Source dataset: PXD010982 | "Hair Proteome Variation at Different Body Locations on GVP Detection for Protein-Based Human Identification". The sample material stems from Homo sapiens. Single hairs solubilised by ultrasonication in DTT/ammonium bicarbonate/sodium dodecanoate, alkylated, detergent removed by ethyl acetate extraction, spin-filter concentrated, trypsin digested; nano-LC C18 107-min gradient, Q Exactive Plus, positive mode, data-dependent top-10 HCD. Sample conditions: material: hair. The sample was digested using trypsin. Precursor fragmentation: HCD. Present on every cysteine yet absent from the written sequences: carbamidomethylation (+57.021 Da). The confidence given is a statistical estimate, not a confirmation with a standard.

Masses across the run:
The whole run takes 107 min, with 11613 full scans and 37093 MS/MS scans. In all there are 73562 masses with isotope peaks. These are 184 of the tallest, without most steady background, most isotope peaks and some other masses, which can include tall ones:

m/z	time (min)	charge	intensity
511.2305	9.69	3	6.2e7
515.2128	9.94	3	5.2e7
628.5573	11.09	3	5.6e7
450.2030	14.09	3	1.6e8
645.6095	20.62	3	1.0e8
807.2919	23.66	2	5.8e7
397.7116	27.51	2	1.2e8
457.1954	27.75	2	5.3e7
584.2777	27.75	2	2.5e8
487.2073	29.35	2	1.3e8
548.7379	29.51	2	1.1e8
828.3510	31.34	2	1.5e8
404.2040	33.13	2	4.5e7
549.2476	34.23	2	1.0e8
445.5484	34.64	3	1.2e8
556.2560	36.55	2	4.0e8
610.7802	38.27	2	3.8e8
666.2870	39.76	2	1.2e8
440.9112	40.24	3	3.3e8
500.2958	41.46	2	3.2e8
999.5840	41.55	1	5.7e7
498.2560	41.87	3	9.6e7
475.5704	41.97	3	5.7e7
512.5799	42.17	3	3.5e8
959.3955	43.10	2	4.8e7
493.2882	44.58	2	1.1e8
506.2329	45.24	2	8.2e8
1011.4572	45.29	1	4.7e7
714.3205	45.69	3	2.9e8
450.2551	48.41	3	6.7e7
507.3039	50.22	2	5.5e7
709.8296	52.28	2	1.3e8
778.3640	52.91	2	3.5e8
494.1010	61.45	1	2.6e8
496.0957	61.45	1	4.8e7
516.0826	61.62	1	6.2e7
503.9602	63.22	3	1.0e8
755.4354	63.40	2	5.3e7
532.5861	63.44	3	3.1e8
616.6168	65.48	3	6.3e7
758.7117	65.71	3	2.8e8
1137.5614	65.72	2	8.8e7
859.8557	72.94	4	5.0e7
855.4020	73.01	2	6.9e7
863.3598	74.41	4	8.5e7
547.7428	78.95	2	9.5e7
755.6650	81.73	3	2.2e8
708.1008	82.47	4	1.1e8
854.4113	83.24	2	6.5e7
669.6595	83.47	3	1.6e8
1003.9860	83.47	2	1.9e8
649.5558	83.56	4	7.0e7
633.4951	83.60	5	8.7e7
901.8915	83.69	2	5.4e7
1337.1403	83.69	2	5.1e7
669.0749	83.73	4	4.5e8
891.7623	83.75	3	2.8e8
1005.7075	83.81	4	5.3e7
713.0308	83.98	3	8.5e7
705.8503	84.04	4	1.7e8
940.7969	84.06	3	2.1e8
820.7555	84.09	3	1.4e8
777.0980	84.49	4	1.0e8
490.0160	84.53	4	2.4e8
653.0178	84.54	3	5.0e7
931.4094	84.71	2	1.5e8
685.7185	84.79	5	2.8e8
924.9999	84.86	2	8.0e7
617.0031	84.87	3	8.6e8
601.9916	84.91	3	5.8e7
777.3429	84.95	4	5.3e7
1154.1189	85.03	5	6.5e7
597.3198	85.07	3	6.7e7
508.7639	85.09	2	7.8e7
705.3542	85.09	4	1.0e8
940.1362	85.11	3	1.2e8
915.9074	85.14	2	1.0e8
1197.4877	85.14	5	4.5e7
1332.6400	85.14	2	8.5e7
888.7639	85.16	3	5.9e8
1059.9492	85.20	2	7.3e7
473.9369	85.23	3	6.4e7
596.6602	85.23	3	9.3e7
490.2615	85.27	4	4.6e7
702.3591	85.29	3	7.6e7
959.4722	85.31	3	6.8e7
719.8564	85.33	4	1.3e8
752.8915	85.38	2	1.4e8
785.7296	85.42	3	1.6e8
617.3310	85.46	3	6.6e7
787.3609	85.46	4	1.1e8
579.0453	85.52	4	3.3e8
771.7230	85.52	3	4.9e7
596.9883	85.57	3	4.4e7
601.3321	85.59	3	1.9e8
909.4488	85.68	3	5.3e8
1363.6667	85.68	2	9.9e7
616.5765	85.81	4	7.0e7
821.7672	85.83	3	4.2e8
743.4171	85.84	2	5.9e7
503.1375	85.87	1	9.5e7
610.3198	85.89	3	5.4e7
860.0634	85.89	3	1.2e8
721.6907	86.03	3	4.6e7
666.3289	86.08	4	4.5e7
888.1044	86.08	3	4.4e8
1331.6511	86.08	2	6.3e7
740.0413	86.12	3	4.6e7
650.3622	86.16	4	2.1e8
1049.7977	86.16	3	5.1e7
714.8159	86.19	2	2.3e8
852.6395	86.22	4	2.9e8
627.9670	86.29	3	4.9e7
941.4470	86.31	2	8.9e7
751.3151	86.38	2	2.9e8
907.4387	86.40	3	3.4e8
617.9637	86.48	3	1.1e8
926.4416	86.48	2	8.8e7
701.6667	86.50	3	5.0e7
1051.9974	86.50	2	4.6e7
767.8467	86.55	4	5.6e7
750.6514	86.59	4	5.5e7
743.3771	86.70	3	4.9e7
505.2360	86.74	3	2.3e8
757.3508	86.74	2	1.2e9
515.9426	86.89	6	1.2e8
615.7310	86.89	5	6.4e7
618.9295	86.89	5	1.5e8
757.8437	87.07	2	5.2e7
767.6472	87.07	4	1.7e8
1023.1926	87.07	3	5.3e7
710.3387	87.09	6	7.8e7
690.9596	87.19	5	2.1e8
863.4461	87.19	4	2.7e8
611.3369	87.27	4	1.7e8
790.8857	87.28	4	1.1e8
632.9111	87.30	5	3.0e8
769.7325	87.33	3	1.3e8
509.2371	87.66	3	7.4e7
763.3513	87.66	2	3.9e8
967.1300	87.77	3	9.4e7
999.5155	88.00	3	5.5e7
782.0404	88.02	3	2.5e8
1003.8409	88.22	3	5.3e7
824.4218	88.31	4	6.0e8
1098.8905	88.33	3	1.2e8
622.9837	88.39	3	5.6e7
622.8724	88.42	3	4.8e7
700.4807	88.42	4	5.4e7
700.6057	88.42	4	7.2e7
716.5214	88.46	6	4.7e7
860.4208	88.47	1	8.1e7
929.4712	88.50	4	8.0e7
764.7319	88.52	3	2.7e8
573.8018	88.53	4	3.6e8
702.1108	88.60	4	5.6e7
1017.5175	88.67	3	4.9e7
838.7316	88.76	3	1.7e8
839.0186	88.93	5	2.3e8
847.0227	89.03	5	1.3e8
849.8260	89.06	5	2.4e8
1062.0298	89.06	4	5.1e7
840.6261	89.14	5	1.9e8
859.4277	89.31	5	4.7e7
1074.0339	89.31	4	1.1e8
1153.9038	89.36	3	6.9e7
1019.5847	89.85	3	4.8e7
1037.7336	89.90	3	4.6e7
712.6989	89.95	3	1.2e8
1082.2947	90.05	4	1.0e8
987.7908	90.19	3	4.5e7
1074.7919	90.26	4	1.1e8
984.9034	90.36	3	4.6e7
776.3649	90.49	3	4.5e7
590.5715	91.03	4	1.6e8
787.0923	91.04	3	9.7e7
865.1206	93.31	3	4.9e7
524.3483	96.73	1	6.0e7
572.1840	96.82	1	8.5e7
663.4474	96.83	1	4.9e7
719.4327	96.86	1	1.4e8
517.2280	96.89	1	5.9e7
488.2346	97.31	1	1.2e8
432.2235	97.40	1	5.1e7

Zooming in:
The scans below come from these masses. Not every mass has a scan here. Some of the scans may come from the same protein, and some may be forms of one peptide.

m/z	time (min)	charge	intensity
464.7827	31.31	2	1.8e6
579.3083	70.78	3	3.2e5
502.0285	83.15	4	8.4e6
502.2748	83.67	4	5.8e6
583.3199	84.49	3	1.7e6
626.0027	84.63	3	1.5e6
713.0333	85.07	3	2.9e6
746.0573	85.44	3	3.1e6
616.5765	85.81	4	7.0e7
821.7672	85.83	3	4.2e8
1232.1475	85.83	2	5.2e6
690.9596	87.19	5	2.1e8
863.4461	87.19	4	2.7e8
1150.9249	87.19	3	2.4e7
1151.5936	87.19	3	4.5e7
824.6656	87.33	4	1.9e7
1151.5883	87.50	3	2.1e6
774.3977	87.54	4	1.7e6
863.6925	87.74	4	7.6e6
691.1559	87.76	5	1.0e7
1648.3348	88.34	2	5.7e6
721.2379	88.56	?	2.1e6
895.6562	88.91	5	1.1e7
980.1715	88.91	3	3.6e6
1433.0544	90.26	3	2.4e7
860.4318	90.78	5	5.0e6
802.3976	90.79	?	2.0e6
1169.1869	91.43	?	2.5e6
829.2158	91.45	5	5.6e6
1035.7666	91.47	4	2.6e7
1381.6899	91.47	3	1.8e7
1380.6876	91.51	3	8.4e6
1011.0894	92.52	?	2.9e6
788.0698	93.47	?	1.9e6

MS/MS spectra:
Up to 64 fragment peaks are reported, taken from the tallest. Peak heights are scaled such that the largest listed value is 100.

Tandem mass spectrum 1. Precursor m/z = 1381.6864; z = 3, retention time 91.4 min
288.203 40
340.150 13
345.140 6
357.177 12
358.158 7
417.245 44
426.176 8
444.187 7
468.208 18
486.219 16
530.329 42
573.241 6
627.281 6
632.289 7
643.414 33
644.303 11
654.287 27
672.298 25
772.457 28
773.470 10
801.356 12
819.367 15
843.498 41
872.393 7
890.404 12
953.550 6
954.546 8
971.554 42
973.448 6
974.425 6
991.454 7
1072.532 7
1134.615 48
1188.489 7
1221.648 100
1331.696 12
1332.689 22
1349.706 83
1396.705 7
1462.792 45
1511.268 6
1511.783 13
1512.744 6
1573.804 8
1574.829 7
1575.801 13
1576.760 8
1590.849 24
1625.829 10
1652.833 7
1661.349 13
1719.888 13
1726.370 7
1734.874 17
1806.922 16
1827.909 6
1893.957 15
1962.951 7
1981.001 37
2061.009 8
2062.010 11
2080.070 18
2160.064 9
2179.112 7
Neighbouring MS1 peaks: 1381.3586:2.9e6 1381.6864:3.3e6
Identified fragments:
ion	m/z
y2	288.203
y3	417.245
y4	530.329
y5	643.414
y6	772.457
y7	843.498
y8	971.554
y9	1134.615
y10	1221.648
y11	1349.706
y12	1462.792
y13	1590.849
y14	1719.888
y15	1806.922
y16	1893.957
y17	1981.001
y18	2080.070
y19	2179.112
y23++	1331.696
y26++	1511.268
y28++	1625.829
y29++	1661.349
y30++	1734.874
y31++	1827.909
b3	358.158
b4	486.219
b5	672.298
b6	819.367
b7	890.404
b8	991.454
b17	2061.009
b18	2160.064
y8-H2O	953.550
y11-NH3	1332.689
y29-NH3++	1652.833
y30-NH3++	1726.370
b3-H2O	340.150
b4-H2O	468.208
b5-H2O	654.287
b6-H2O	801.356
b7-H2O	872.393
b8-H2O	973.448
b8-NH3	974.425
a5	644.303
SEQ internal	345.140
VEQ internal	357.177
EQW-H2O internal	426.176
EQW internal	444.187
y8-H2O iso1	954.546
b17 iso1	2062.010
First choice: EVEQWFATQTEELNKQVVSSSEQLQSYQAEIIELR selected as M+3
Confidence: secure

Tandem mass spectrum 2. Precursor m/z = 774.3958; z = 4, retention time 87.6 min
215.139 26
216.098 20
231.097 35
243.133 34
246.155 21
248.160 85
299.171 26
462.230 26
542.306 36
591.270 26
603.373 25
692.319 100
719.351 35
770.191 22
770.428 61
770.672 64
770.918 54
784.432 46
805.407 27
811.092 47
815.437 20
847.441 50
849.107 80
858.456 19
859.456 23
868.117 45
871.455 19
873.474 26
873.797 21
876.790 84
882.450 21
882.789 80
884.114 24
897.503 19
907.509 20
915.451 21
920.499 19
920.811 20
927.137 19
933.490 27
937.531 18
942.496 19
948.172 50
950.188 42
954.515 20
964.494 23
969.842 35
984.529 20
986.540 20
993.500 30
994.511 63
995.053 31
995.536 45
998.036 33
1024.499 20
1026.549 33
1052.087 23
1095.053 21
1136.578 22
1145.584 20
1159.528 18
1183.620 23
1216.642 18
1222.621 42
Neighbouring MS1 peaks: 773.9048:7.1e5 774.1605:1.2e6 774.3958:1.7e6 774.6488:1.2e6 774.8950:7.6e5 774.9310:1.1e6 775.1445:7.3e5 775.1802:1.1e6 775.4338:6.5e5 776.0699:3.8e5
Identified fragments:
ion	m/z
y2	246.155
y4	462.230
y5	591.270
y6	692.319
y7	805.407
b3	299.171
b19++	1095.053
b20++	1145.584
y16-H2O++	915.451
b9-H2O	964.494
b20-H2O++	1136.578
First choice: NALEIELQAQHNLRDSLENTLTESEAR
Confidence: probable

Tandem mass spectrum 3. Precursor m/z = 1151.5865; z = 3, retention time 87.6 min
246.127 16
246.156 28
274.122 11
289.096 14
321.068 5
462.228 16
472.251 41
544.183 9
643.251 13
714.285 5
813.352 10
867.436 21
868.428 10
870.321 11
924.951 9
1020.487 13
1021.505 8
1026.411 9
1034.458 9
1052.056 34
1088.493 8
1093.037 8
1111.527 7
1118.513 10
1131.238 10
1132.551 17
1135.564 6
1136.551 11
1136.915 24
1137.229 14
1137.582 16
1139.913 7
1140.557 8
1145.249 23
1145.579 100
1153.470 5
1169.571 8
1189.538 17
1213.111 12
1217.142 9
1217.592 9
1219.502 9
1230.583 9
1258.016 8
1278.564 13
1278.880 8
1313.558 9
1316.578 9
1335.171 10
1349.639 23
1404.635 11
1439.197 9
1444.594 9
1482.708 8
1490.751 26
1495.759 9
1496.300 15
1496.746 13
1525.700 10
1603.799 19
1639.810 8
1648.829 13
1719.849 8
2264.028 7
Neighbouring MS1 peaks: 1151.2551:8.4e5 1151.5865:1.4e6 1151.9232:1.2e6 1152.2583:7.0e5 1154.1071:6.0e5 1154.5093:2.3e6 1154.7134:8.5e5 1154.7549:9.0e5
Identified fragments:
ion	m/z
y2	246.156
y4	462.228
y9	1020.487
y15++	867.436
y21++	1213.111
y26++	1490.751
b4	472.251
b18++	1052.056
b26++	1495.759
b28++	1603.799
y29-NH3++	1639.810
precursor-H2O+++	1145.249
precursor-NH3+++	1145.579
First choice: RTVN[Deamidated]ALEIELQAQHNLRDSLENTLTESEAR selected as M+1
Confidence: uncertain

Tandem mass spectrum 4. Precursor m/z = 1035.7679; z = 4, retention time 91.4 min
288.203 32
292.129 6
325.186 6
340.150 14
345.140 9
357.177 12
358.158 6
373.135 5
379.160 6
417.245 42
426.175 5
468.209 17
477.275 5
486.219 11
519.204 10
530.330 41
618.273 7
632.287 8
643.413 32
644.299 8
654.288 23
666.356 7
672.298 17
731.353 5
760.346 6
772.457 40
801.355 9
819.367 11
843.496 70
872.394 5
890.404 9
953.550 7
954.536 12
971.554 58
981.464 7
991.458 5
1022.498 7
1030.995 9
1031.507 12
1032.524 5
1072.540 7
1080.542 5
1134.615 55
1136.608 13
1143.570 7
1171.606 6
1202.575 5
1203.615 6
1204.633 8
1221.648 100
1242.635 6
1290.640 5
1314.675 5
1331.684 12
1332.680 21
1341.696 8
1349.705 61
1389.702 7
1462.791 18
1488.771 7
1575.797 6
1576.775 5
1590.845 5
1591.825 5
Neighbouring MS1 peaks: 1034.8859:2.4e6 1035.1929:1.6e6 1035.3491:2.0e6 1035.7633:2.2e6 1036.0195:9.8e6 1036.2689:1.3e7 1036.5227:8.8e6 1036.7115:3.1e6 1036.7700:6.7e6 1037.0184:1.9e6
Identified fragments:
ion	m/z
y2	288.203
y3	417.245
y4	530.330
y5	643.413
y6	772.457
y7	843.496
y8	971.554
y9	1134.615
y10	1221.648
y11	1349.705
y12	1462.791
y13	1590.845
b3	358.158
b4	486.219
b5	672.298
b6	819.367
b7	890.404
b8	991.458
b16++	981.464
b17++	1030.995
b18++	1080.542
y8-H2O	953.550
y8-H2O++	477.275
y11-NH3	1332.680
y11-H2O++	666.356
b3-H2O	340.150
b4-H2O	468.209
b5-H2O	654.288
b6-H2O	801.355
b7-H2O	872.394
b21-NH3++	1202.575
a5	644.299
precursor-NH3++++	1031.507
YQ internal	292.129
SEQ internal	345.140
VEQ internal	357.177
QSY internal	379.160
First choice: EVEQWFATQTEELNKQVVSSSEQLQSYQAEIIELR
Confidence: secure

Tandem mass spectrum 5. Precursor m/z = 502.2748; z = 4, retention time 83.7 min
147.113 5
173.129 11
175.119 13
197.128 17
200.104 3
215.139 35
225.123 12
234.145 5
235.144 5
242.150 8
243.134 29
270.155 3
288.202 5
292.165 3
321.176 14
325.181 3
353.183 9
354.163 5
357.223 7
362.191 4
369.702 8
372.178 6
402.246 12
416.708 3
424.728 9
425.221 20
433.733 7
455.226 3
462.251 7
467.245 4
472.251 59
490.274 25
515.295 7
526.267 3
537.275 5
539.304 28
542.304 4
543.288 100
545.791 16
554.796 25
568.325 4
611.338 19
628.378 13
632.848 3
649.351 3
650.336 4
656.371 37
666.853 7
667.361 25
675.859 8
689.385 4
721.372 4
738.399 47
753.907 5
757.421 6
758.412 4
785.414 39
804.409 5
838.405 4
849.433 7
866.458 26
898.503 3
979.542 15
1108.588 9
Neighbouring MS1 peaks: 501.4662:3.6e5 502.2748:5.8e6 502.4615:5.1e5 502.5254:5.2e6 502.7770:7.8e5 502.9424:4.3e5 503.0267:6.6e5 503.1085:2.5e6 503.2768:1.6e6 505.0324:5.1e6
Identified fragments:
ion	m/z
y1	175.119
y2	288.202
y3	402.246
y4	539.304
y4++	270.155
y5	667.361
y6	738.399
y6++	369.702
y7	866.458
y7++	433.733
y8	979.542
y8++	490.274
y9	1108.588
y9++	554.796
y10++	611.338
y11++	675.859
b3	357.223
b4	472.251
b5	543.288
b6	656.371
b7	785.414
b8	898.503
y5-NH3	650.336
y6-NH3	721.372
y7-NH3	849.433
y7-NH3++	425.221
y9-H2O++	545.791
y11-H2O++	666.853
b4-NH3	455.226
b5-NH3	526.267
a5	515.295
a6	628.378
a7	757.421
QA internal	200.104
LE-CO internal	215.139
LE-H2O internal	225.123
LQ internal	242.150
LE internal	243.134
EIE-H2O internal	354.163
EIE internal	372.178
First choice: RTVN[Deamidated]ALEIELQAQHNLR
Confidence: secure

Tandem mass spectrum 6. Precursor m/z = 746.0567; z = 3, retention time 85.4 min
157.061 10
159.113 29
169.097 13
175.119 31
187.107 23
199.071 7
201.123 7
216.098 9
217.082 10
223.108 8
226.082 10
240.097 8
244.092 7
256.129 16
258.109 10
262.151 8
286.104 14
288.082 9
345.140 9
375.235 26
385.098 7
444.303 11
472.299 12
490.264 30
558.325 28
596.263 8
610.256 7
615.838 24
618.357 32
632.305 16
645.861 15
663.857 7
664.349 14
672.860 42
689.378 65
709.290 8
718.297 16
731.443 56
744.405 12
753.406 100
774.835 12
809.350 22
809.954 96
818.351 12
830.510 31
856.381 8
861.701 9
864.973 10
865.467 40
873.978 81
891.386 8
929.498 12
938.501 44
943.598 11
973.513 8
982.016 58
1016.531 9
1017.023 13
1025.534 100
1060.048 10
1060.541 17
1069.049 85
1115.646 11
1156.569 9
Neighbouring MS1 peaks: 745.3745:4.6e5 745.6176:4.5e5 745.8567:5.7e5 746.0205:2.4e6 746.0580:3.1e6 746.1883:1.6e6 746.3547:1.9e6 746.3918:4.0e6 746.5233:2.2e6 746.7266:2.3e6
Identified fragments:
ion	m/z
y1	175.119
y3	444.303
y10++	645.861
y11++	689.378
y12++	753.406
y13++	809.954
y14++	873.978
y15++	938.501
y16++	982.016
y17++	1025.534
y18++	1069.049
b2	187.107
y12-H2O++	744.405
y14-H2O++	864.973
y14-NH3++	865.467
y15-H2O++	929.498
y17-H2O++	1016.531
y17-NH3++	1017.023
y18-H2O++	1060.048
y18-NH3++	1060.541
b2-H2O	169.097
b3-H2O	256.129
a2	159.113
SE-H2O internal	199.071
QS internal	216.098
SE internal	217.082
EQ-H2O internal	240.097
EQ internal	258.109
SEQ internal	345.140
First choice: VSSSEQLQSYQAEIIELRR
Confidence: secure

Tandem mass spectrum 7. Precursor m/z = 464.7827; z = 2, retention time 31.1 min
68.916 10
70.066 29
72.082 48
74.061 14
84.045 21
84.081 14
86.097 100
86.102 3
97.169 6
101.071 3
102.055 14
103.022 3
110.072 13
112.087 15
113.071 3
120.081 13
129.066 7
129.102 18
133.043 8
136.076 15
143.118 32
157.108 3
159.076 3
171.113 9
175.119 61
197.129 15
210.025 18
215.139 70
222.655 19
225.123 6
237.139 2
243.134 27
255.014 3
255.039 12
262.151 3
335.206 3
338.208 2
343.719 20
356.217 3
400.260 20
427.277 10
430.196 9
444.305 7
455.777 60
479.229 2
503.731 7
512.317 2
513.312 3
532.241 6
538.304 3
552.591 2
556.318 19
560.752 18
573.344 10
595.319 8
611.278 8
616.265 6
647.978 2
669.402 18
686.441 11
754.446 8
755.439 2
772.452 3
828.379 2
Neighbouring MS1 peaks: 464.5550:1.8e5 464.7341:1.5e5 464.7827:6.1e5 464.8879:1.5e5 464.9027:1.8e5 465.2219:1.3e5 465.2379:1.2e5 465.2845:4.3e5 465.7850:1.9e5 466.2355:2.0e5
Identified fragments:
ion	m/z
y1	175.119
y3	444.305
y4	573.344
y5++	343.719
y6++	400.260
b2	243.134
b3	356.217
b6	754.446
y1-H2O	157.108
y3-NH3	427.277
y4-NH3	556.318
y5-NH3	669.402
y5-NH3++	335.206
b2-H2O	225.123
b3-H2O	338.208
a1	102.055
a2	215.139
precursor-H2O++	455.777
IELR internal	512.317
imm. E-H2O	84.045
imm. L/I	86.097
imm. R-NH3	112.087
First choice: EIIELRR
Confidence: probable

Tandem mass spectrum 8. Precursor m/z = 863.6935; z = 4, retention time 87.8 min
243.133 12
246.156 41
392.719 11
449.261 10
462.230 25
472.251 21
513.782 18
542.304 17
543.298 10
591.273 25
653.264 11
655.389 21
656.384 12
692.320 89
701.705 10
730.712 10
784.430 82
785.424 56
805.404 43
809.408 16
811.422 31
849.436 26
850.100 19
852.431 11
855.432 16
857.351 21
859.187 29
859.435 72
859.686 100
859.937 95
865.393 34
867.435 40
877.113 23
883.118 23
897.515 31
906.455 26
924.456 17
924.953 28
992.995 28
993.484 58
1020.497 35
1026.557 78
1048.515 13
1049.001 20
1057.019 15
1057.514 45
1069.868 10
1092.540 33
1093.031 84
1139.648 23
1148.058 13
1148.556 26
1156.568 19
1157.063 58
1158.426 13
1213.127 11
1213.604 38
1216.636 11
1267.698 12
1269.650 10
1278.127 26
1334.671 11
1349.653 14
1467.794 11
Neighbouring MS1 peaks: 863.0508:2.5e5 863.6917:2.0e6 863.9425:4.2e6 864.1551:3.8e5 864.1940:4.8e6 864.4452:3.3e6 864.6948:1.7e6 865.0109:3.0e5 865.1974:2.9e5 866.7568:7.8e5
Relative to scan 2, this peptide measures about 357.19 Da heavier. The peaks in common include scan 2's y2, y4, y5, y6 and y7.
Identified fragments:
ion	m/z
y2	246.156
y4	462.230
y5	591.273
y6	692.320
y7	805.404
y8	906.455
y9	1020.497
y12	1349.653
y15++	867.435
y16++	924.953
y17++	993.484
y18++	1057.514
y19++	1093.031
y20++	1157.063
y21++	1213.604
y21+++	809.408
y22++	1278.127
y23++	1334.671
b5	542.304
b6	655.389
b7	784.430
b7++	392.719
b8	897.515
b8++	449.261
b9	1026.557
b9++	513.782
b10	1139.648
b11	1267.698
b15++	859.937
b18+++	701.705
b19+++	730.712
b21++	1216.636
b21+++	811.422
b22+++	849.436
b23+++	883.118
y18-H2O++	1048.515
y18-NH3++	1049.001
y20-H2O++	1148.058
y20-NH3++	1148.556
precursor-H2O++++	859.187
precursor-NH3++++	859.435
LE internal	243.133
LRDS internal	472.251
precursor-NH3++++ iso1	859.686
First choice: RTVNALEIELQAQHN[Deamidated]LRDSLENTLTESEAR
Confidence: probable
Not ruled out: RTVNALEIELQAQ[Deamidated]HNLRDSLENTLTESEAR (outside chance)
The site of the modification is ambiguous.

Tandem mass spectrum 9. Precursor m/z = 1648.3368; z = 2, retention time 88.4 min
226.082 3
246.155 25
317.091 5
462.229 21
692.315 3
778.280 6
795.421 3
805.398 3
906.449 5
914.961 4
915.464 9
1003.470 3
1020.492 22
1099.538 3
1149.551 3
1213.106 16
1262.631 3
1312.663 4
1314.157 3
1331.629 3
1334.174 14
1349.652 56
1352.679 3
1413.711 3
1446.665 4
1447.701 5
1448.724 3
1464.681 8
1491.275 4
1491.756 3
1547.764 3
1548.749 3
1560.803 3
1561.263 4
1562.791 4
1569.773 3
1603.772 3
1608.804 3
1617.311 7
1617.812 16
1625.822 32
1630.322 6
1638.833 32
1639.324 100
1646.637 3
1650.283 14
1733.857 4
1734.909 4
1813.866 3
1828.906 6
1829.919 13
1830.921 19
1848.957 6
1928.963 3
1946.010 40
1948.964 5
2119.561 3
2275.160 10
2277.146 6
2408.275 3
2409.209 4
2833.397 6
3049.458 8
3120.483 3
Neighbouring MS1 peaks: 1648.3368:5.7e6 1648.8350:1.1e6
Identified fragments:
ion	m/z
y2	246.155
y4	462.229
y6	692.315
y7	805.398
y8	906.449
y9	1020.492
y10	1149.551
y11	1262.631
y12	1349.652
y13	1464.681
y15	1733.857
y21++	1213.106
y23++	1334.174
y27++	1547.764
b17	1946.010
b20	2275.160
b24++	1352.679
b25	2833.397
b27	3049.458
b28	3120.483
b28++	1560.803
y9-NH3	1003.470
y12-H2O	1331.629
y13-H2O	1446.665
y14-NH3	1603.772
y16-H2O	1829.919
y16-H2O++	915.464
b17-NH3	1928.963
precursor-H2O++	1638.833
precursor-NH3++	1639.324
y16-H2O iso1	1830.921
First choice: TVNALEIELQAQHNLRDSLENTLTESEAR selected as M+1
Confidence: secure

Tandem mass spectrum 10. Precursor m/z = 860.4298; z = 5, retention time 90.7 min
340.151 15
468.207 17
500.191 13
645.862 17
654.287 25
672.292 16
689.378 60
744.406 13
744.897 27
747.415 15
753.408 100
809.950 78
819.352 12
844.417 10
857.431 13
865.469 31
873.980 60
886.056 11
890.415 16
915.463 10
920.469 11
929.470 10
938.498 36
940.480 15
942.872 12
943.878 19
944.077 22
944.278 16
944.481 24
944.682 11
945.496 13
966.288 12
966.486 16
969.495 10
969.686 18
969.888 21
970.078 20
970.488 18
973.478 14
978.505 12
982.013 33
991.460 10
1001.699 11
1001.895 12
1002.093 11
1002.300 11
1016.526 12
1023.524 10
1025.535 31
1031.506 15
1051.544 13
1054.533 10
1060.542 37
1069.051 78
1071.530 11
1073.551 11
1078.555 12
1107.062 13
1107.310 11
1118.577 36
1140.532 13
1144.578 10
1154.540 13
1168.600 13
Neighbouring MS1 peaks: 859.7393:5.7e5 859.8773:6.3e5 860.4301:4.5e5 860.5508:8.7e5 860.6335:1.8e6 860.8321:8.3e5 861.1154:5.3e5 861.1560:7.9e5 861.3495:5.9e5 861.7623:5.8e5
Identified fragments:
ion	m/z
y10++	645.862
y11++	689.378
y12++	753.408
y13++	809.950
y14++	873.980
y15++	938.498
y16++	982.013
y17++	1025.535
y18++	1069.051
y19++	1118.577
b5	672.292
b7	890.415
b8	991.460
b17++	1031.506
y12-H2O++	744.406
y12-NH3++	744.897
y14-NH3++	865.469
y17-H2O++	1016.526
y18-NH3++	1060.542
b3-H2O	340.151
b4-H2O	468.207
b5-H2O	654.287
First choice: EVEQWFATQTEELN[Deamidated]KQVVSSSEQLQSYQAEIIELRR selected as M+1
Confidence: uncertain
Not ruled out: EVEQWFATQ[Deamidated]TEELNKQVVSSSEQLQSYQAEIIELRR selected as M+1 (outside chance); EVEQWFATQ[Deamidated]TEELN[Deamidated]KQVVSSSEQLQSYQAEIIELRR (outside chance); EVEQWFATQTEELN[Deamidated]KQ[Deamidated]VVSSSEQLQSYQAEIIELRR (outside chance)

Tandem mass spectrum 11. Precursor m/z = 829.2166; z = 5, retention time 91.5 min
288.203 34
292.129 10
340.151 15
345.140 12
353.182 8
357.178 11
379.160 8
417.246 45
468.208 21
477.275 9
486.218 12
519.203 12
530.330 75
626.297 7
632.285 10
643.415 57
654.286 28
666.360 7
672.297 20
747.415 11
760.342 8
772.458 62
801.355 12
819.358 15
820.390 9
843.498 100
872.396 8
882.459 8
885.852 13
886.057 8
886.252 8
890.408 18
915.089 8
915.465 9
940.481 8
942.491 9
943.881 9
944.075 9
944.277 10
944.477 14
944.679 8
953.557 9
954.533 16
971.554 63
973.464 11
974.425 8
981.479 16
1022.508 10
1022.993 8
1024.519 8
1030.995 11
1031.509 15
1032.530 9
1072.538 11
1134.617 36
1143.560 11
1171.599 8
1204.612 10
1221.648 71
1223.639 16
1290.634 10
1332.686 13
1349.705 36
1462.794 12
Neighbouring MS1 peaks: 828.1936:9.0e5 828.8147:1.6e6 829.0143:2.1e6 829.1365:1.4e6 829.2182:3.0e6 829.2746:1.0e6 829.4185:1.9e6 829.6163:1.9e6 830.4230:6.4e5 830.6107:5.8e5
Identified fragments:
ion	m/z
y2	288.203
y3	417.246
y4	530.330
y5	643.415
y6	772.458
y7	843.498
y8	971.554
y9	1134.617
y10	1221.648
y11	1349.705
y12	1462.794
b4	486.218
b5	672.297
b6	819.358
b7	890.408
b16++	981.479
b17++	1030.995
y8-NH3	954.533
y8-H2O++	477.275
y10-NH3	1204.612
y11-NH3	1332.686
y11-H2O++	666.360
b3-H2O	340.151
b4-H2O	468.208
b5-H2O	654.286
b6-H2O	801.355
b7-H2O	872.396
b8-NH3	974.425
YQ internal	292.129
SEQ internal	345.140
VEQ internal	357.178
QSY internal	379.160
First choice: EVEQWFATQTEELNKQVVSSSEQLQSYQAEIIELR selected as M+2
Confidence: secure

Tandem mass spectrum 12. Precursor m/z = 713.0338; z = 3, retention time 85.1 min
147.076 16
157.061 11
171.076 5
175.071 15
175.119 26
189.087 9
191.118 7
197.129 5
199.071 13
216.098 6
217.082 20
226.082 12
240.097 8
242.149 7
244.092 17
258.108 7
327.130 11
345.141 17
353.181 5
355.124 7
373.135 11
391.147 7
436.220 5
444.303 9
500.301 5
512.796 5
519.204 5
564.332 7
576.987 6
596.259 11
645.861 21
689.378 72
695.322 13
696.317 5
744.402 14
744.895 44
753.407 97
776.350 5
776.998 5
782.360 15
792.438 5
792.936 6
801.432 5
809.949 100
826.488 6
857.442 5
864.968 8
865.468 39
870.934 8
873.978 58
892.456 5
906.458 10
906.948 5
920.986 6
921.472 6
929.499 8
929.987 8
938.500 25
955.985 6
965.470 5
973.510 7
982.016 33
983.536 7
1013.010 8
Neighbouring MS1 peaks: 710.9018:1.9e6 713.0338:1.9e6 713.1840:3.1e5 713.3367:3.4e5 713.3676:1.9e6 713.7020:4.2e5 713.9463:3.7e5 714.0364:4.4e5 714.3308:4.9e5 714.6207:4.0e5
Relative to scan 6, this peptide measures about 99.07 Da lighter. Recurring here: scan 6's y3, y10++, y11++, y12++, y13++, y14++, y15++ and y16++.
Identified fragments:
ion	m/z
y1	175.119
y3	444.303
y8++	500.301
y9++	564.332
y10++	645.861
y11++	689.378
y12++	753.407
y13++	809.949
y14++	873.978
y15++	938.500
y16++	982.016
b2	175.071
b4	391.147
b5	519.204
y12-H2O++	744.402
y12-NH3++	744.895
y13-NH3++	801.432
y14-H2O++	864.968
y14-NH3++	865.468
y15-H2O++	929.499
y15-NH3++	929.987
y16-NH3++	973.510
b2-H2O	157.061
b3-H2O	244.092
b4-H2O	373.135
a2	147.076
SE-CO internal	189.087
SE-H2O internal	199.071
QS internal	216.098
SE internal	217.082
EQ-H2O internal	240.097
QL internal	242.149
EQ internal	258.108
SEQ-H2O internal	327.130
SEQ internal	345.141
First choice: SSSEQLQSYQAEIIELRR
Confidence: secure

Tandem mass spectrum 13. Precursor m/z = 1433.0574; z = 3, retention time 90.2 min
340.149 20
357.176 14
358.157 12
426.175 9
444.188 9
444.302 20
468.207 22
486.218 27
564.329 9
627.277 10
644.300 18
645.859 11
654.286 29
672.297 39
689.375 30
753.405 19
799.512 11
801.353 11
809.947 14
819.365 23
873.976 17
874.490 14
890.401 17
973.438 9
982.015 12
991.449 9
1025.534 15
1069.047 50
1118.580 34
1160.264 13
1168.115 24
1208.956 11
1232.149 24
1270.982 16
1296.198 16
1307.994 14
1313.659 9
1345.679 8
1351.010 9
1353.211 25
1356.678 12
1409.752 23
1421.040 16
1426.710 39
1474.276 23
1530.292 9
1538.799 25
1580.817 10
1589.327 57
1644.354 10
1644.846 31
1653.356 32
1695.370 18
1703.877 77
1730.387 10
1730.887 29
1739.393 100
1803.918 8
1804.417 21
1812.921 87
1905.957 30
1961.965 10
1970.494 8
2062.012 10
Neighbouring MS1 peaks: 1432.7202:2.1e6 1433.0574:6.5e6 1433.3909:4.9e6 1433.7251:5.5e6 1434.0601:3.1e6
Identified fragments:
ion	m/z
y3	444.302
y6	799.512
y9++	564.329
y10++	645.859
y11++	689.375
y12++	753.405
y13++	809.947
y14++	873.976
y16++	982.015
y17++	1025.534
y18++	1069.047
y19++	1118.580
y20++	1168.115
y21++	1232.149
y22++	1296.198
y23++	1353.211
y24++	1409.752
y25++	1474.276
y26++	1538.799
y27++	1589.327
y28++	1653.356
y29++	1703.877
y30++	1739.393
y31++	1812.921
y32++	1905.957
y33+++	1313.659
y34+++	1356.678
b3	358.157
b4	486.218
b5	672.297
b6	819.365
b7	890.401
b8	991.449
y26-NH3++	1530.292
y27-NH3++	1580.817
y28-H2O++	1644.354
y28-NH3++	1644.846
y29-NH3++	1695.370
y30-H2O++	1730.387
y30-NH3++	1730.887
y31-H2O++	1803.918
y31-NH3++	1804.417
b3-H2O	340.149
b4-H2O	468.207
b5-H2O	654.286
b6-H2O	801.353
b8-H2O	973.438
a5	644.300
precursor-H2O+++	1426.710
VEQ internal	357.176
EQW-H2O internal	426.175
EQW internal	444.188
First choice: EVEQWFATQTEELNKQVVSSSEQLQSYQAEIIELRR selected as M+1
Confidence: secure

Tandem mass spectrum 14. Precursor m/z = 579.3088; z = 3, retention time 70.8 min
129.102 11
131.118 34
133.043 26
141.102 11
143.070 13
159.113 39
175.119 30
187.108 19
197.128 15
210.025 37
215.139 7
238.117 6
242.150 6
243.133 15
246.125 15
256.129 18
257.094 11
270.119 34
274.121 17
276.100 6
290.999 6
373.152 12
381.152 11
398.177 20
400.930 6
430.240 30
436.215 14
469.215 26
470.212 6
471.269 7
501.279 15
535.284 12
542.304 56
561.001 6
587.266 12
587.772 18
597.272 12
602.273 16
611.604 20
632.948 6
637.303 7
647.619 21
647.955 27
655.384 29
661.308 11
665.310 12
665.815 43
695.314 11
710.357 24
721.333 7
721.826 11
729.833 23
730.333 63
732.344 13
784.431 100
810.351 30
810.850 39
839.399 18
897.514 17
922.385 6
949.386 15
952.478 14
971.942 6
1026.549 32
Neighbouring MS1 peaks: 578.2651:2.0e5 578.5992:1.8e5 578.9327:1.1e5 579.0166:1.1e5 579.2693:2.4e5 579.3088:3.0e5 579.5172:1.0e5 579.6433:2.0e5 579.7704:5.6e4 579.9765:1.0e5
Against scan 8, the neutral mass is about 1715.84 Da lighter. Shared peaks include that scan's b5, b6, b7, b8 and b9.
Identified fragments:
ion	m/z
y2	270.119
y3	398.177
y4	469.215
y5	597.272
y6	710.357
y7	839.399
y8	952.478
b4	471.269
b5	542.304
b6	655.384
b7	784.431
b8	897.514
b9	1026.549
y3-NH3	381.152
First choice: RTVNALEIELQAQHN
Confidence: secure

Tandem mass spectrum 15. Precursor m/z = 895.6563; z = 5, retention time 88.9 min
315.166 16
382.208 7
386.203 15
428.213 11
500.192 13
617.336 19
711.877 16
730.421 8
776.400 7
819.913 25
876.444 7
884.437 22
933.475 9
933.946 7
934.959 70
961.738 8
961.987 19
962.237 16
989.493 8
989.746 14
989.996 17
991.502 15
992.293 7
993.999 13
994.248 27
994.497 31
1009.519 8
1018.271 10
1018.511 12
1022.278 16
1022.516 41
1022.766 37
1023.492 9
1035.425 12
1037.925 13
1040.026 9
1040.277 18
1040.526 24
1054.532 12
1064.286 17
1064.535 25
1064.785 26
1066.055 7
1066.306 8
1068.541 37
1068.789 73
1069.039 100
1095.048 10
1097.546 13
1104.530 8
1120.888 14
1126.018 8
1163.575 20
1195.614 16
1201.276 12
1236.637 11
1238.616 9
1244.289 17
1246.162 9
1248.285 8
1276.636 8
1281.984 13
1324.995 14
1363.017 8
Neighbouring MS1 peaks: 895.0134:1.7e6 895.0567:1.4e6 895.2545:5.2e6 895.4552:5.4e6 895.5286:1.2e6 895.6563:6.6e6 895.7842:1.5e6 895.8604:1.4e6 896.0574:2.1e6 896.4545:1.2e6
Identified fragments:
ion	m/z
y5	617.336
y6	730.421
y10	1195.614
y12++	711.877
y13++	776.400
y14++	819.913
y15++	884.437
y16++	934.959
y17++	991.502
y20++	1163.575
y27+++	1054.532
y29+++	1120.888
y31+++	1201.276
y32+++	1244.289
y33+++	1281.984
y34+++	1324.995
b3	315.166
b4	386.203
b22-H2O++	1236.637
NALE internal	428.213
First choice: TVNALEIELQAQHNLRDSLENTLTESEARYSSQLSQVQR selected as M+3
Confidence: favoured
Not ruled out: TVNALEIELQAQHN[Deamidated]LRDSLENTLTESEARYSSQLSQVQR selected as M+2 (outside chance)
Either deamidation, or the instrument picked a heavier isotope.

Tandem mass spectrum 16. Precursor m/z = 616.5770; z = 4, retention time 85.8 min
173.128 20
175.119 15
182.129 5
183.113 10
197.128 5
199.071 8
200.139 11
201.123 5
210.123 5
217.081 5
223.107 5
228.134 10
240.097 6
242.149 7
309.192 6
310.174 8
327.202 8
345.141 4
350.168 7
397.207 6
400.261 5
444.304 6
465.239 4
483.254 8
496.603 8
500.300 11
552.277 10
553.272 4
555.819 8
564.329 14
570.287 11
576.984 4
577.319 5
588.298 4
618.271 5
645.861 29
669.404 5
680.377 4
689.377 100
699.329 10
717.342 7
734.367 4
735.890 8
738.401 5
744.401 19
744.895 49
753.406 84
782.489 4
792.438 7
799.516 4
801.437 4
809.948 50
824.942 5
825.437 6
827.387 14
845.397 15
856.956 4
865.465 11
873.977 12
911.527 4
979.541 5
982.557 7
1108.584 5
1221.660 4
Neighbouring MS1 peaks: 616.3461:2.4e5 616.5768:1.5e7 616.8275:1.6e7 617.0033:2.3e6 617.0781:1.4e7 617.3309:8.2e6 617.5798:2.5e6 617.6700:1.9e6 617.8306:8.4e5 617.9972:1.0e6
Against scan 6, the neutral mass is about 227.13 Da heavier. Shared peaks include that scan's y1, y3, y10++, y11++, y12++, y13++ and y14++.
Identified fragments:
ion	m/z
y1	175.119
y3	444.304
y6	799.516
y6++	400.261
y8++	500.300
y9++	564.329
y10++	645.861
y11++	689.377
y12++	753.406
y13++	809.948
y14++	873.977
b2	228.134
b3	327.202
b6	588.298
b7	717.342
b8	845.397
y5-NH3	669.404
y6-NH3	782.489
y7-NH3	911.527
y9-NH3++	555.819
y11-H2O++	680.377
y12-H2O++	744.401
y12-NH3++	744.895
y13-NH3++	801.437
y14-NH3++	865.465
b2-H2O	210.123
b3-H2O	309.192
b3-NH3	310.174
b4-NH3	397.207
b5-H2O	483.254
b6-H2O	570.287
b7-H2O	699.329
b8-H2O	827.387
a2	200.139
SE-H2O internal	199.071
SE internal	217.081
QL internal	242.149
SEQ internal	345.141
First choice: QVVSSSEQLQSYQAEIIELRR
Confidence: secure

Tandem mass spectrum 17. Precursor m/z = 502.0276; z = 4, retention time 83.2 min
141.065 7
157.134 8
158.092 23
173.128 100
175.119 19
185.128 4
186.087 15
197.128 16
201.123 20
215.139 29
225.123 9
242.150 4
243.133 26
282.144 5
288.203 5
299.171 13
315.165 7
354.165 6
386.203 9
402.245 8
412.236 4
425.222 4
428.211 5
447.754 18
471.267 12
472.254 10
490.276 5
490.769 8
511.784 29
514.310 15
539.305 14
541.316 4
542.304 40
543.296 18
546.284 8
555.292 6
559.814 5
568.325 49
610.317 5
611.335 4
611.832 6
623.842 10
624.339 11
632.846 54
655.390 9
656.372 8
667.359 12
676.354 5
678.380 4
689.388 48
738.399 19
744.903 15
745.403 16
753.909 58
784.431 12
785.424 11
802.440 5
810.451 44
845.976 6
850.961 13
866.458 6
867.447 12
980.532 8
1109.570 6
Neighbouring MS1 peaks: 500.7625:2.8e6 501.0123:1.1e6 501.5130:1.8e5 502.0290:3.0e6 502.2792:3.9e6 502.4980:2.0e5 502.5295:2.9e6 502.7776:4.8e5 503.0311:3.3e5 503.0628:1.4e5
Identified fragments: no ion series assigned
First choice: no confident match

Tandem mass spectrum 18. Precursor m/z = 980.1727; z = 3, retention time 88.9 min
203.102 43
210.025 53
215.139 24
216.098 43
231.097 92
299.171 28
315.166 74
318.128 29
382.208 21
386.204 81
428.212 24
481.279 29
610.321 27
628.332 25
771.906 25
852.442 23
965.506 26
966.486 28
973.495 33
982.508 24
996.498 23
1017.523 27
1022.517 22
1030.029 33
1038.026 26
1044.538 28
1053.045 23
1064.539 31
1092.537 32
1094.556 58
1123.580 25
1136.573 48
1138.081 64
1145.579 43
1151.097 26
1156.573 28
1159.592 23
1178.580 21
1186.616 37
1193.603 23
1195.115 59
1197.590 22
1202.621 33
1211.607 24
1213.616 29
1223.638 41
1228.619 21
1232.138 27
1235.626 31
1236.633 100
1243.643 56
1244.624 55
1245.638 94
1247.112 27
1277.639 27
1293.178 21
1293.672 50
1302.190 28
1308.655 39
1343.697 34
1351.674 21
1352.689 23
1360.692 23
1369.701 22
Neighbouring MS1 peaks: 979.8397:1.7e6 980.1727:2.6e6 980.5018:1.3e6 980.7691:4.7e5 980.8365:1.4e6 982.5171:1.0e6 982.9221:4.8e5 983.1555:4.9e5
Identified fragments:
ion	m/z
y24++	1369.701
b3	315.166
b4	386.204
b6	628.332
b17++	973.495
b20++	1138.081
b21++	1195.115
b22++	1245.638
b23++	1302.190
b24++	1352.689
y3-H2O	318.128
y21-H2O++	1211.607
y24-H2O++	1360.692
b5-H2O	481.279
b6-H2O	610.321
b8-H2O	852.442
b10-NH3	1094.556
b12-NH3	1293.672
b21-NH3++	1186.616
b22-H2O++	1236.633
b23-H2O++	1293.178
b24-H2O++	1343.697
TE-CO internal	203.102
TL internal	215.139
NT internal	216.098
TE internal	231.097
NAL internal	299.171
NALE internal	428.212
First choice: TVNALEIELQAQHNLRDSLENTLTES
Confidence: probable

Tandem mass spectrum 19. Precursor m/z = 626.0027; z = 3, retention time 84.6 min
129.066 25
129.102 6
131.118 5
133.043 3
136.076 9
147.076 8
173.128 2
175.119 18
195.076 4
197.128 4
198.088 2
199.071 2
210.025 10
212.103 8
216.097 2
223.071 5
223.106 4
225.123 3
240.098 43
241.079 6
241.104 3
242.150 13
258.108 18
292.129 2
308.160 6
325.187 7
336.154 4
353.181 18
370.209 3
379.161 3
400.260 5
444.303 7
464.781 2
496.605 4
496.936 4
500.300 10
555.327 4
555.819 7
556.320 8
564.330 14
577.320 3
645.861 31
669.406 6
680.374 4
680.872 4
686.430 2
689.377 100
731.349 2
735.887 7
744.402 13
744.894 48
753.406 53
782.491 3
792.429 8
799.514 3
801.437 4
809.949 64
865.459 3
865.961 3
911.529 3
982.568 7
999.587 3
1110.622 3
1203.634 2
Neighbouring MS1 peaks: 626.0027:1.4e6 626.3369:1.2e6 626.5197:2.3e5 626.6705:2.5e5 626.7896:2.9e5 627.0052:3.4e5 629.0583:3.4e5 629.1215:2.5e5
Relative to scan 12, the neutral mass is about 261.09 Da lighter. Recurring here: that scan's y1, y3, y8++, y9++, y10++, y11++, y12++ and y13++. Shifted by that mass: that scan's b5 to 258.108 (b2 here).
Identified fragments:
ion	m/z
y1	175.119
y3	444.303
y5	686.430
y6	799.514
y6++	400.260
y7++	464.781
y8	999.587
y8++	500.300
y9++	564.330
y10++	645.861
y11++	689.377
y12++	753.406
y13++	809.949
b2	258.108
y4-NH3	556.320
y5-NH3	669.406
y6-NH3	782.491
y7-NH3	911.529
y8-NH3	982.568
y9-NH3	1110.622
y9-NH3++	555.819
y11-H2O++	680.374
y12-H2O++	744.402
y12-NH3++	744.894
y13-NH3++	801.437
y14-NH3++	865.459
b2-H2O	240.098
b2-NH3	241.079
b3-H2O	353.181
QS-H2O internal	198.088
QS internal	216.097
QL internal	242.150
YQ internal	292.129
QLQ internal	370.209
QSY internal	379.161
imm. Y	136.076
y11-H2O++ iso1	680.872
y14-NH3++ iso1	865.961
First choice: EQLQSYQAEIIELRR
Confidence: secure

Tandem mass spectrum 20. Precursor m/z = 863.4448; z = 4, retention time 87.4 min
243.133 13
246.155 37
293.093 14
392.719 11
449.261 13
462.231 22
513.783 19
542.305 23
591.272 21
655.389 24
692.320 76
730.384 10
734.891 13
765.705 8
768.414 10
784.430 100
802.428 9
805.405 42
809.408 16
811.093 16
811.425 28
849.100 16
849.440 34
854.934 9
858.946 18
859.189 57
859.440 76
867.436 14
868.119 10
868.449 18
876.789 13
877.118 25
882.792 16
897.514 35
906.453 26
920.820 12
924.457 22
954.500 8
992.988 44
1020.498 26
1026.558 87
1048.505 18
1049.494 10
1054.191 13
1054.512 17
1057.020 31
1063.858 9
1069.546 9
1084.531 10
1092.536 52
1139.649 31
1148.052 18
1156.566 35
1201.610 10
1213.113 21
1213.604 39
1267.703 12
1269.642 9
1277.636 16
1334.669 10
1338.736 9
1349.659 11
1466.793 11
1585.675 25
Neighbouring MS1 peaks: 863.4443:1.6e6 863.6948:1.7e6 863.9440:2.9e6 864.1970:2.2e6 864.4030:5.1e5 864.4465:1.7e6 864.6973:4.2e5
Compared with scan 8, this peptide measures about 0.99 Da lighter. Shared peaks include scan 8's y4, y5, y6, y7, y8, y9, y12 and y15++. Shifted by that mass, divided by the ion's charge: scan 8's b19+++ to 730.384, b21+++ to 811.093, b23+++ to 882.792, y16++ to 924.457, y17++ to 992.988.
Identified fragments:
ion	m/z
y2	246.155
y4	462.231
y5	591.272
y6	692.320
y7	805.405
y8	906.453
y9	1020.498
y12	1349.659
y15++	867.436
y16++	924.457
y17++	992.988
y18++	1057.020
y19++	1092.536
y20++	1156.566
y21++	1213.113
y22++	1277.636
b5	542.305
b6	655.389
b7	784.430
b7++	392.719
b8	897.514
b8++	449.261
b9	1026.558
b9++	513.783
b10	1139.649
b11	1267.703
b12	1338.736
b13	1466.793
b14++	802.428
b19+++	730.384
b21+++	811.093
b23+++	882.792
y18-NH3++	1048.505
y20-NH3++	1148.052
precursor-H2O++++	858.946
precursor-NH3++++	859.189
LE internal	243.133
b21+++ iso1	811.425
precursor-NH3++++ iso1	859.440
y21++ iso1	1213.604
First choice: RTVNALEIELQAQHNLRDSLENTLTESEAR
Confidence: secure

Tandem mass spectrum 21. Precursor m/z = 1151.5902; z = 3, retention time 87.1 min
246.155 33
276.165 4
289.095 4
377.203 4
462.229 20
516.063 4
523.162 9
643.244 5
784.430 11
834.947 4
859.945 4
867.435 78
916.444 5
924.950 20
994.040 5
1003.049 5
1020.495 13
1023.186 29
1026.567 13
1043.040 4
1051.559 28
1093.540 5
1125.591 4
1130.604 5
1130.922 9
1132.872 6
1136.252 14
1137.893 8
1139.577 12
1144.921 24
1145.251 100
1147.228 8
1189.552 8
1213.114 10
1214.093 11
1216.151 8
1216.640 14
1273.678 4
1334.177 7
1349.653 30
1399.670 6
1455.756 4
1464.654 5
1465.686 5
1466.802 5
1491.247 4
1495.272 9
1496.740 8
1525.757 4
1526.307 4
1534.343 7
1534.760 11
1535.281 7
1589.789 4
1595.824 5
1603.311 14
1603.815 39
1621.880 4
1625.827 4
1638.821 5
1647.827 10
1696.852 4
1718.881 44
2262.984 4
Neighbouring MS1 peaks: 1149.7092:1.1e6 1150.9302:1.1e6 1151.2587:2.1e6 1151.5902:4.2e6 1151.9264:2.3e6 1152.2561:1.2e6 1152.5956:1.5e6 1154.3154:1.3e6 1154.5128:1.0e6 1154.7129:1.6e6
Identified fragments:
ion	m/z
y2	246.155
y4	462.229
y9	1020.495
y12	1349.653
y15++	867.435
y21++	1213.114
y23++	1334.177
y29++	1647.827
b7	784.430
b9	1026.567
b13	1466.802
b17++	994.040
b18++	1051.559
b21++	1216.151
b26++	1495.272
b28++	1603.311
b29++	1638.821
b18-NH3++	1043.040
precursor-H2O+++	1144.921
precursor-NH3+++	1145.251
b28++ iso1	1603.815
First choice: RTVNALEIELQAQHNLRDSLENTLTESEAR selected as M+2
Confidence: favoured
Not ruled out: RTVNALEIELQAQHN[Deamidated]LRDSLENTLTESEAR selected as M+1 (outside chance)
Either deamidation, or the instrument picked a heavier isotope.

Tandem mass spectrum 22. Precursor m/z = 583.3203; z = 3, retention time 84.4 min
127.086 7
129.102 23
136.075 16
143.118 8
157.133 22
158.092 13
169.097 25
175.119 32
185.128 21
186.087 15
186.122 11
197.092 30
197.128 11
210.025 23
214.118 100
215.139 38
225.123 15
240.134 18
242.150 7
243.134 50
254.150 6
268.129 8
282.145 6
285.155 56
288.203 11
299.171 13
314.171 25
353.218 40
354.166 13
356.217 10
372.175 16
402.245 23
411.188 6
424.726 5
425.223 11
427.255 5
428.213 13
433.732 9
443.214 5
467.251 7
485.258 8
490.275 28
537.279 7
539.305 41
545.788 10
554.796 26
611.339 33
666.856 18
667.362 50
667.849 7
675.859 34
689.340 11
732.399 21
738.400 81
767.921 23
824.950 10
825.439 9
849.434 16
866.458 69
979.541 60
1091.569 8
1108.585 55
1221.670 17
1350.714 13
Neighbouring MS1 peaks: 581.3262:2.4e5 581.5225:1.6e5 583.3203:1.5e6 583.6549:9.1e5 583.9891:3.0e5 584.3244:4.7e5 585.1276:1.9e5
Relative to scan 5, the neutral mass is about 258.13 Da lighter. The peaks in common include that scan's y7, y7++, y8, y8++, y9, y9++, y10++ and y11++. Moved by the same mass: that scan's b4 to 214.118 (b2 here), b5 to 285.155 (b3 here).
Identified fragments:
ion	m/z
y1	175.119
y2	288.203
y3	402.245
y4	539.305
y5	667.362
y6	738.400
y7	866.458
y7++	433.732
y8	979.541
y8++	490.275
y9	1108.585
y9++	554.796
y10	1221.670
y10++	611.339
y11	1350.714
y11++	675.859
y12++	732.399
y13++	767.921
b2	214.118
b3	285.155
y1-NH3	158.092
y7-NH3	849.434
y7-NH3++	425.223
y9-H2O++	545.788
y11-H2O++	666.856
b2-NH3	197.092
b3-NH3	268.129
a2	186.122
AL-CO internal	157.133
AL internal	185.128
NA internal	186.087
LE-CO internal	215.139
LE-H2O internal	225.123
LQ internal	242.150
LE internal	243.134
NAL internal	299.171
ALE internal	314.171
EIE-H2O internal	354.166
LEI internal	356.217
EIE internal	372.175
ALEI internal	427.255
NALE internal	428.213
LEIE internal	485.258
First choice: VNALEIELQAQHNLR
Confidence: secure

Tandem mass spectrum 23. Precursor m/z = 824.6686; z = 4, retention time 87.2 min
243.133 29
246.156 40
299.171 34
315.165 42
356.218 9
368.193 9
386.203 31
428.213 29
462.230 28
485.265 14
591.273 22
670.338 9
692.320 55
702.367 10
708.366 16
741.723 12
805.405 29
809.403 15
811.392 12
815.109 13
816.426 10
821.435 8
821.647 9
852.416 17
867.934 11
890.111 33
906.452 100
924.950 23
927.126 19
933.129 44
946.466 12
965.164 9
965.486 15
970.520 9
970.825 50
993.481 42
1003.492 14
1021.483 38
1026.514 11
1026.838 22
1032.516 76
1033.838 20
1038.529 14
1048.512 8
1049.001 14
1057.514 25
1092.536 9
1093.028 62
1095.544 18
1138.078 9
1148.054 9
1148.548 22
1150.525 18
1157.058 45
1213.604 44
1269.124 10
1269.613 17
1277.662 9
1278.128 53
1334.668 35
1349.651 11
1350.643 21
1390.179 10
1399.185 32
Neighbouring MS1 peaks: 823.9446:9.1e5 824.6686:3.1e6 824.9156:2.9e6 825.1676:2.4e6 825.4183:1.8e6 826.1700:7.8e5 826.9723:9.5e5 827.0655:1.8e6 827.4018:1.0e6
Relative to scan 8, the neutral mass is about 156.10 Da lighter. Recurring here: scan 8's y17++, y18++, y19++, y20++, y21++, y21+++, y22++ and y23++. Moved by the same mass: that scan's b5 to 386.203 (b4 here).
Identified fragments:
ion	m/z
y2	246.156
y4	462.230
y5	591.273
y6	692.320
y7	805.405
y8	906.452
y9	1021.483
y10	1150.525
y12	1350.643
y14++	811.392
y15++	867.934
y16++	924.950
y17++	993.481
y18++	1057.514
y19++	1093.028
y20++	1157.058
y21++	1213.604
y21+++	809.403
y22++	1278.128
y22+++	852.416
y23++	1334.668
y23+++	890.111
y24++	1399.185
y24+++	933.129
y25+++	970.825
y27+++	1032.516
b3	315.165
b4	386.203
b20++	1138.078
y18-H2O++	1048.512
y18-NH3++	1049.001
y20-H2O++	1148.054
y20-NH3++	1148.548
y22-H2O++	1269.124
y22-NH3++	1269.613
y24-H2O++	1390.179
b4-H2O	368.193
LE internal	243.133
NAL internal	299.171
LEI internal	356.218
NALE internal	428.213
LEIE internal	485.265
First choice: TVNALEIELQAQHNLRDSLEN[Deamidated]TLTESEAR
Confidence: secure

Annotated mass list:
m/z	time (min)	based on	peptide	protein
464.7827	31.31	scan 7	EIIELRR	KRT33A (or a close relative)
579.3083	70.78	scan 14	RTVNALEIELQAQHN	KRT33A (or a close relative)
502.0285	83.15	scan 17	unknown	-
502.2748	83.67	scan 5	RTVN[Deamidated]ALEIELQAQHNLR	KRT33A (or a close relative)
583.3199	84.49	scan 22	VNALEIELQAQHNLR	KRT33A (or a close relative)
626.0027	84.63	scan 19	EQLQSYQAEIIELRR	KRT33A (or a close relative)
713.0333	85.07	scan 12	SSSEQLQSYQAEIIELRR	KRT33A (or a close relative)
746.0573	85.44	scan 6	VSSSEQLQSYQAEIIELRR	KRT33A (or a close relative)
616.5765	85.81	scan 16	QVVSSSEQLQSYQAEIIELRR	KRT33A (or a close relative)
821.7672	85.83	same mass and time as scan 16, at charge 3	QVVSSSEQLQSYQAEIIELRR	KRT33A (or a close relative)
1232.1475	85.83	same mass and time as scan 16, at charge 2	QVVSSSEQLQSYQAEIIELRR	KRT33A (or a close relative)
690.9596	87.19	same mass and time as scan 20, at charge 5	RTVNALEIELQAQHNLRDSLENTLTESEAR	KRT33A (or a close relative)
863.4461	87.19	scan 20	RTVNALEIELQAQHNLRDSLENTLTESEAR	KRT33A (or a close relative)
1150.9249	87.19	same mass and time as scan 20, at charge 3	RTVNALEIELQAQHNLRDSLENTLTESEAR	KRT33A (or a close relative)
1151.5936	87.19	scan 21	RTVNALEIELQAQHNLRDSLENTLTESEAR selected as M+2 (uncertain)	KRT33A (or a close relative)
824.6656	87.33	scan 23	TVNALEIELQAQHNLRDSLEN[Deamidated]TLTESEAR	KRT33A (or a close relative)
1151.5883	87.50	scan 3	RTVN[Deamidated]ALEIELQAQHNLRDSLENTLTESEAR selected as M+1 (uncertain)	KRT33A (or a close relative), if the peptide is right
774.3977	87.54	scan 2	NALEIELQAQHNLRDSLENTLTESEAR	KRT33A (or a close relative)
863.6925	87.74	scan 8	RTVNALEIELQAQHN[Deamidated]LRDSLENTLTESEAR (site uncertain)	KRT33A (or a close relative)
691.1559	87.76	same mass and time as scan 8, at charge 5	RTVNALEIELQAQHN[Deamidated]LRDSLENTLTESEAR (site uncertain)	KRT33A (or a close relative)
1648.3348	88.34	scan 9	TVNALEIELQAQHNLRDSLENTLTESEAR selected as M+1	KRT33A (or a close relative)
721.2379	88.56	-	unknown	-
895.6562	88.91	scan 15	TVNALEIELQAQHNLRDSLENTLTESEARYSSQLSQVQR selected as M+3 (uncertain)	KRT33A (or a close relative)
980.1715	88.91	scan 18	TVNALEIELQAQHNLRDSLENTLTES	KRT33A (or a close relative)
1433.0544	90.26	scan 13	EVEQWFATQTEELNKQVVSSSEQLQSYQAEIIELRR selected as M+1	KRT33A (or a close relative)
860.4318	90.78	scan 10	EVEQWFATQTEELN[Deamidated]KQVVSSSEQLQSYQAEIIELRR selected as M+1 (modification uncertain)	KRT33A (or a close relative)
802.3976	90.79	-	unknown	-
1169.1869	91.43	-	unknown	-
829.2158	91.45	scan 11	EVEQWFATQTEELNKQVVSSSEQLQSYQAEIIELR selected as M+2	KRT33A (or a close relative)
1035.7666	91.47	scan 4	EVEQWFATQTEELNKQVVSSSEQLQSYQAEIIELR	KRT33A (or a close relative)
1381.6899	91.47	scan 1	EVEQWFATQTEELNKQVVSSSEQLQSYQAEIIELR selected as M+3	KRT33A (or a close relative)
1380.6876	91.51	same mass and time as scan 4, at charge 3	EVEQWFATQTEELNKQVVSSSEQLQSYQAEIIELR	KRT33A (or a close relative)
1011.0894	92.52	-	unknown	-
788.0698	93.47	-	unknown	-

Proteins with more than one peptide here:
- Scans 1, 2, 4, 5, 6, 7, 8, 9, 10, 11, 12, 13, 14, 15, 16, 18, 19, 20, 21, 22 and 23: 15 peptides of Keratin, type I cuticular Ha3-I (KRT33A, O76009). These scans cover residues 242-316 of its 404 residues. 14 of the peptides could also come from a close relative. Scan 3 may belong here too.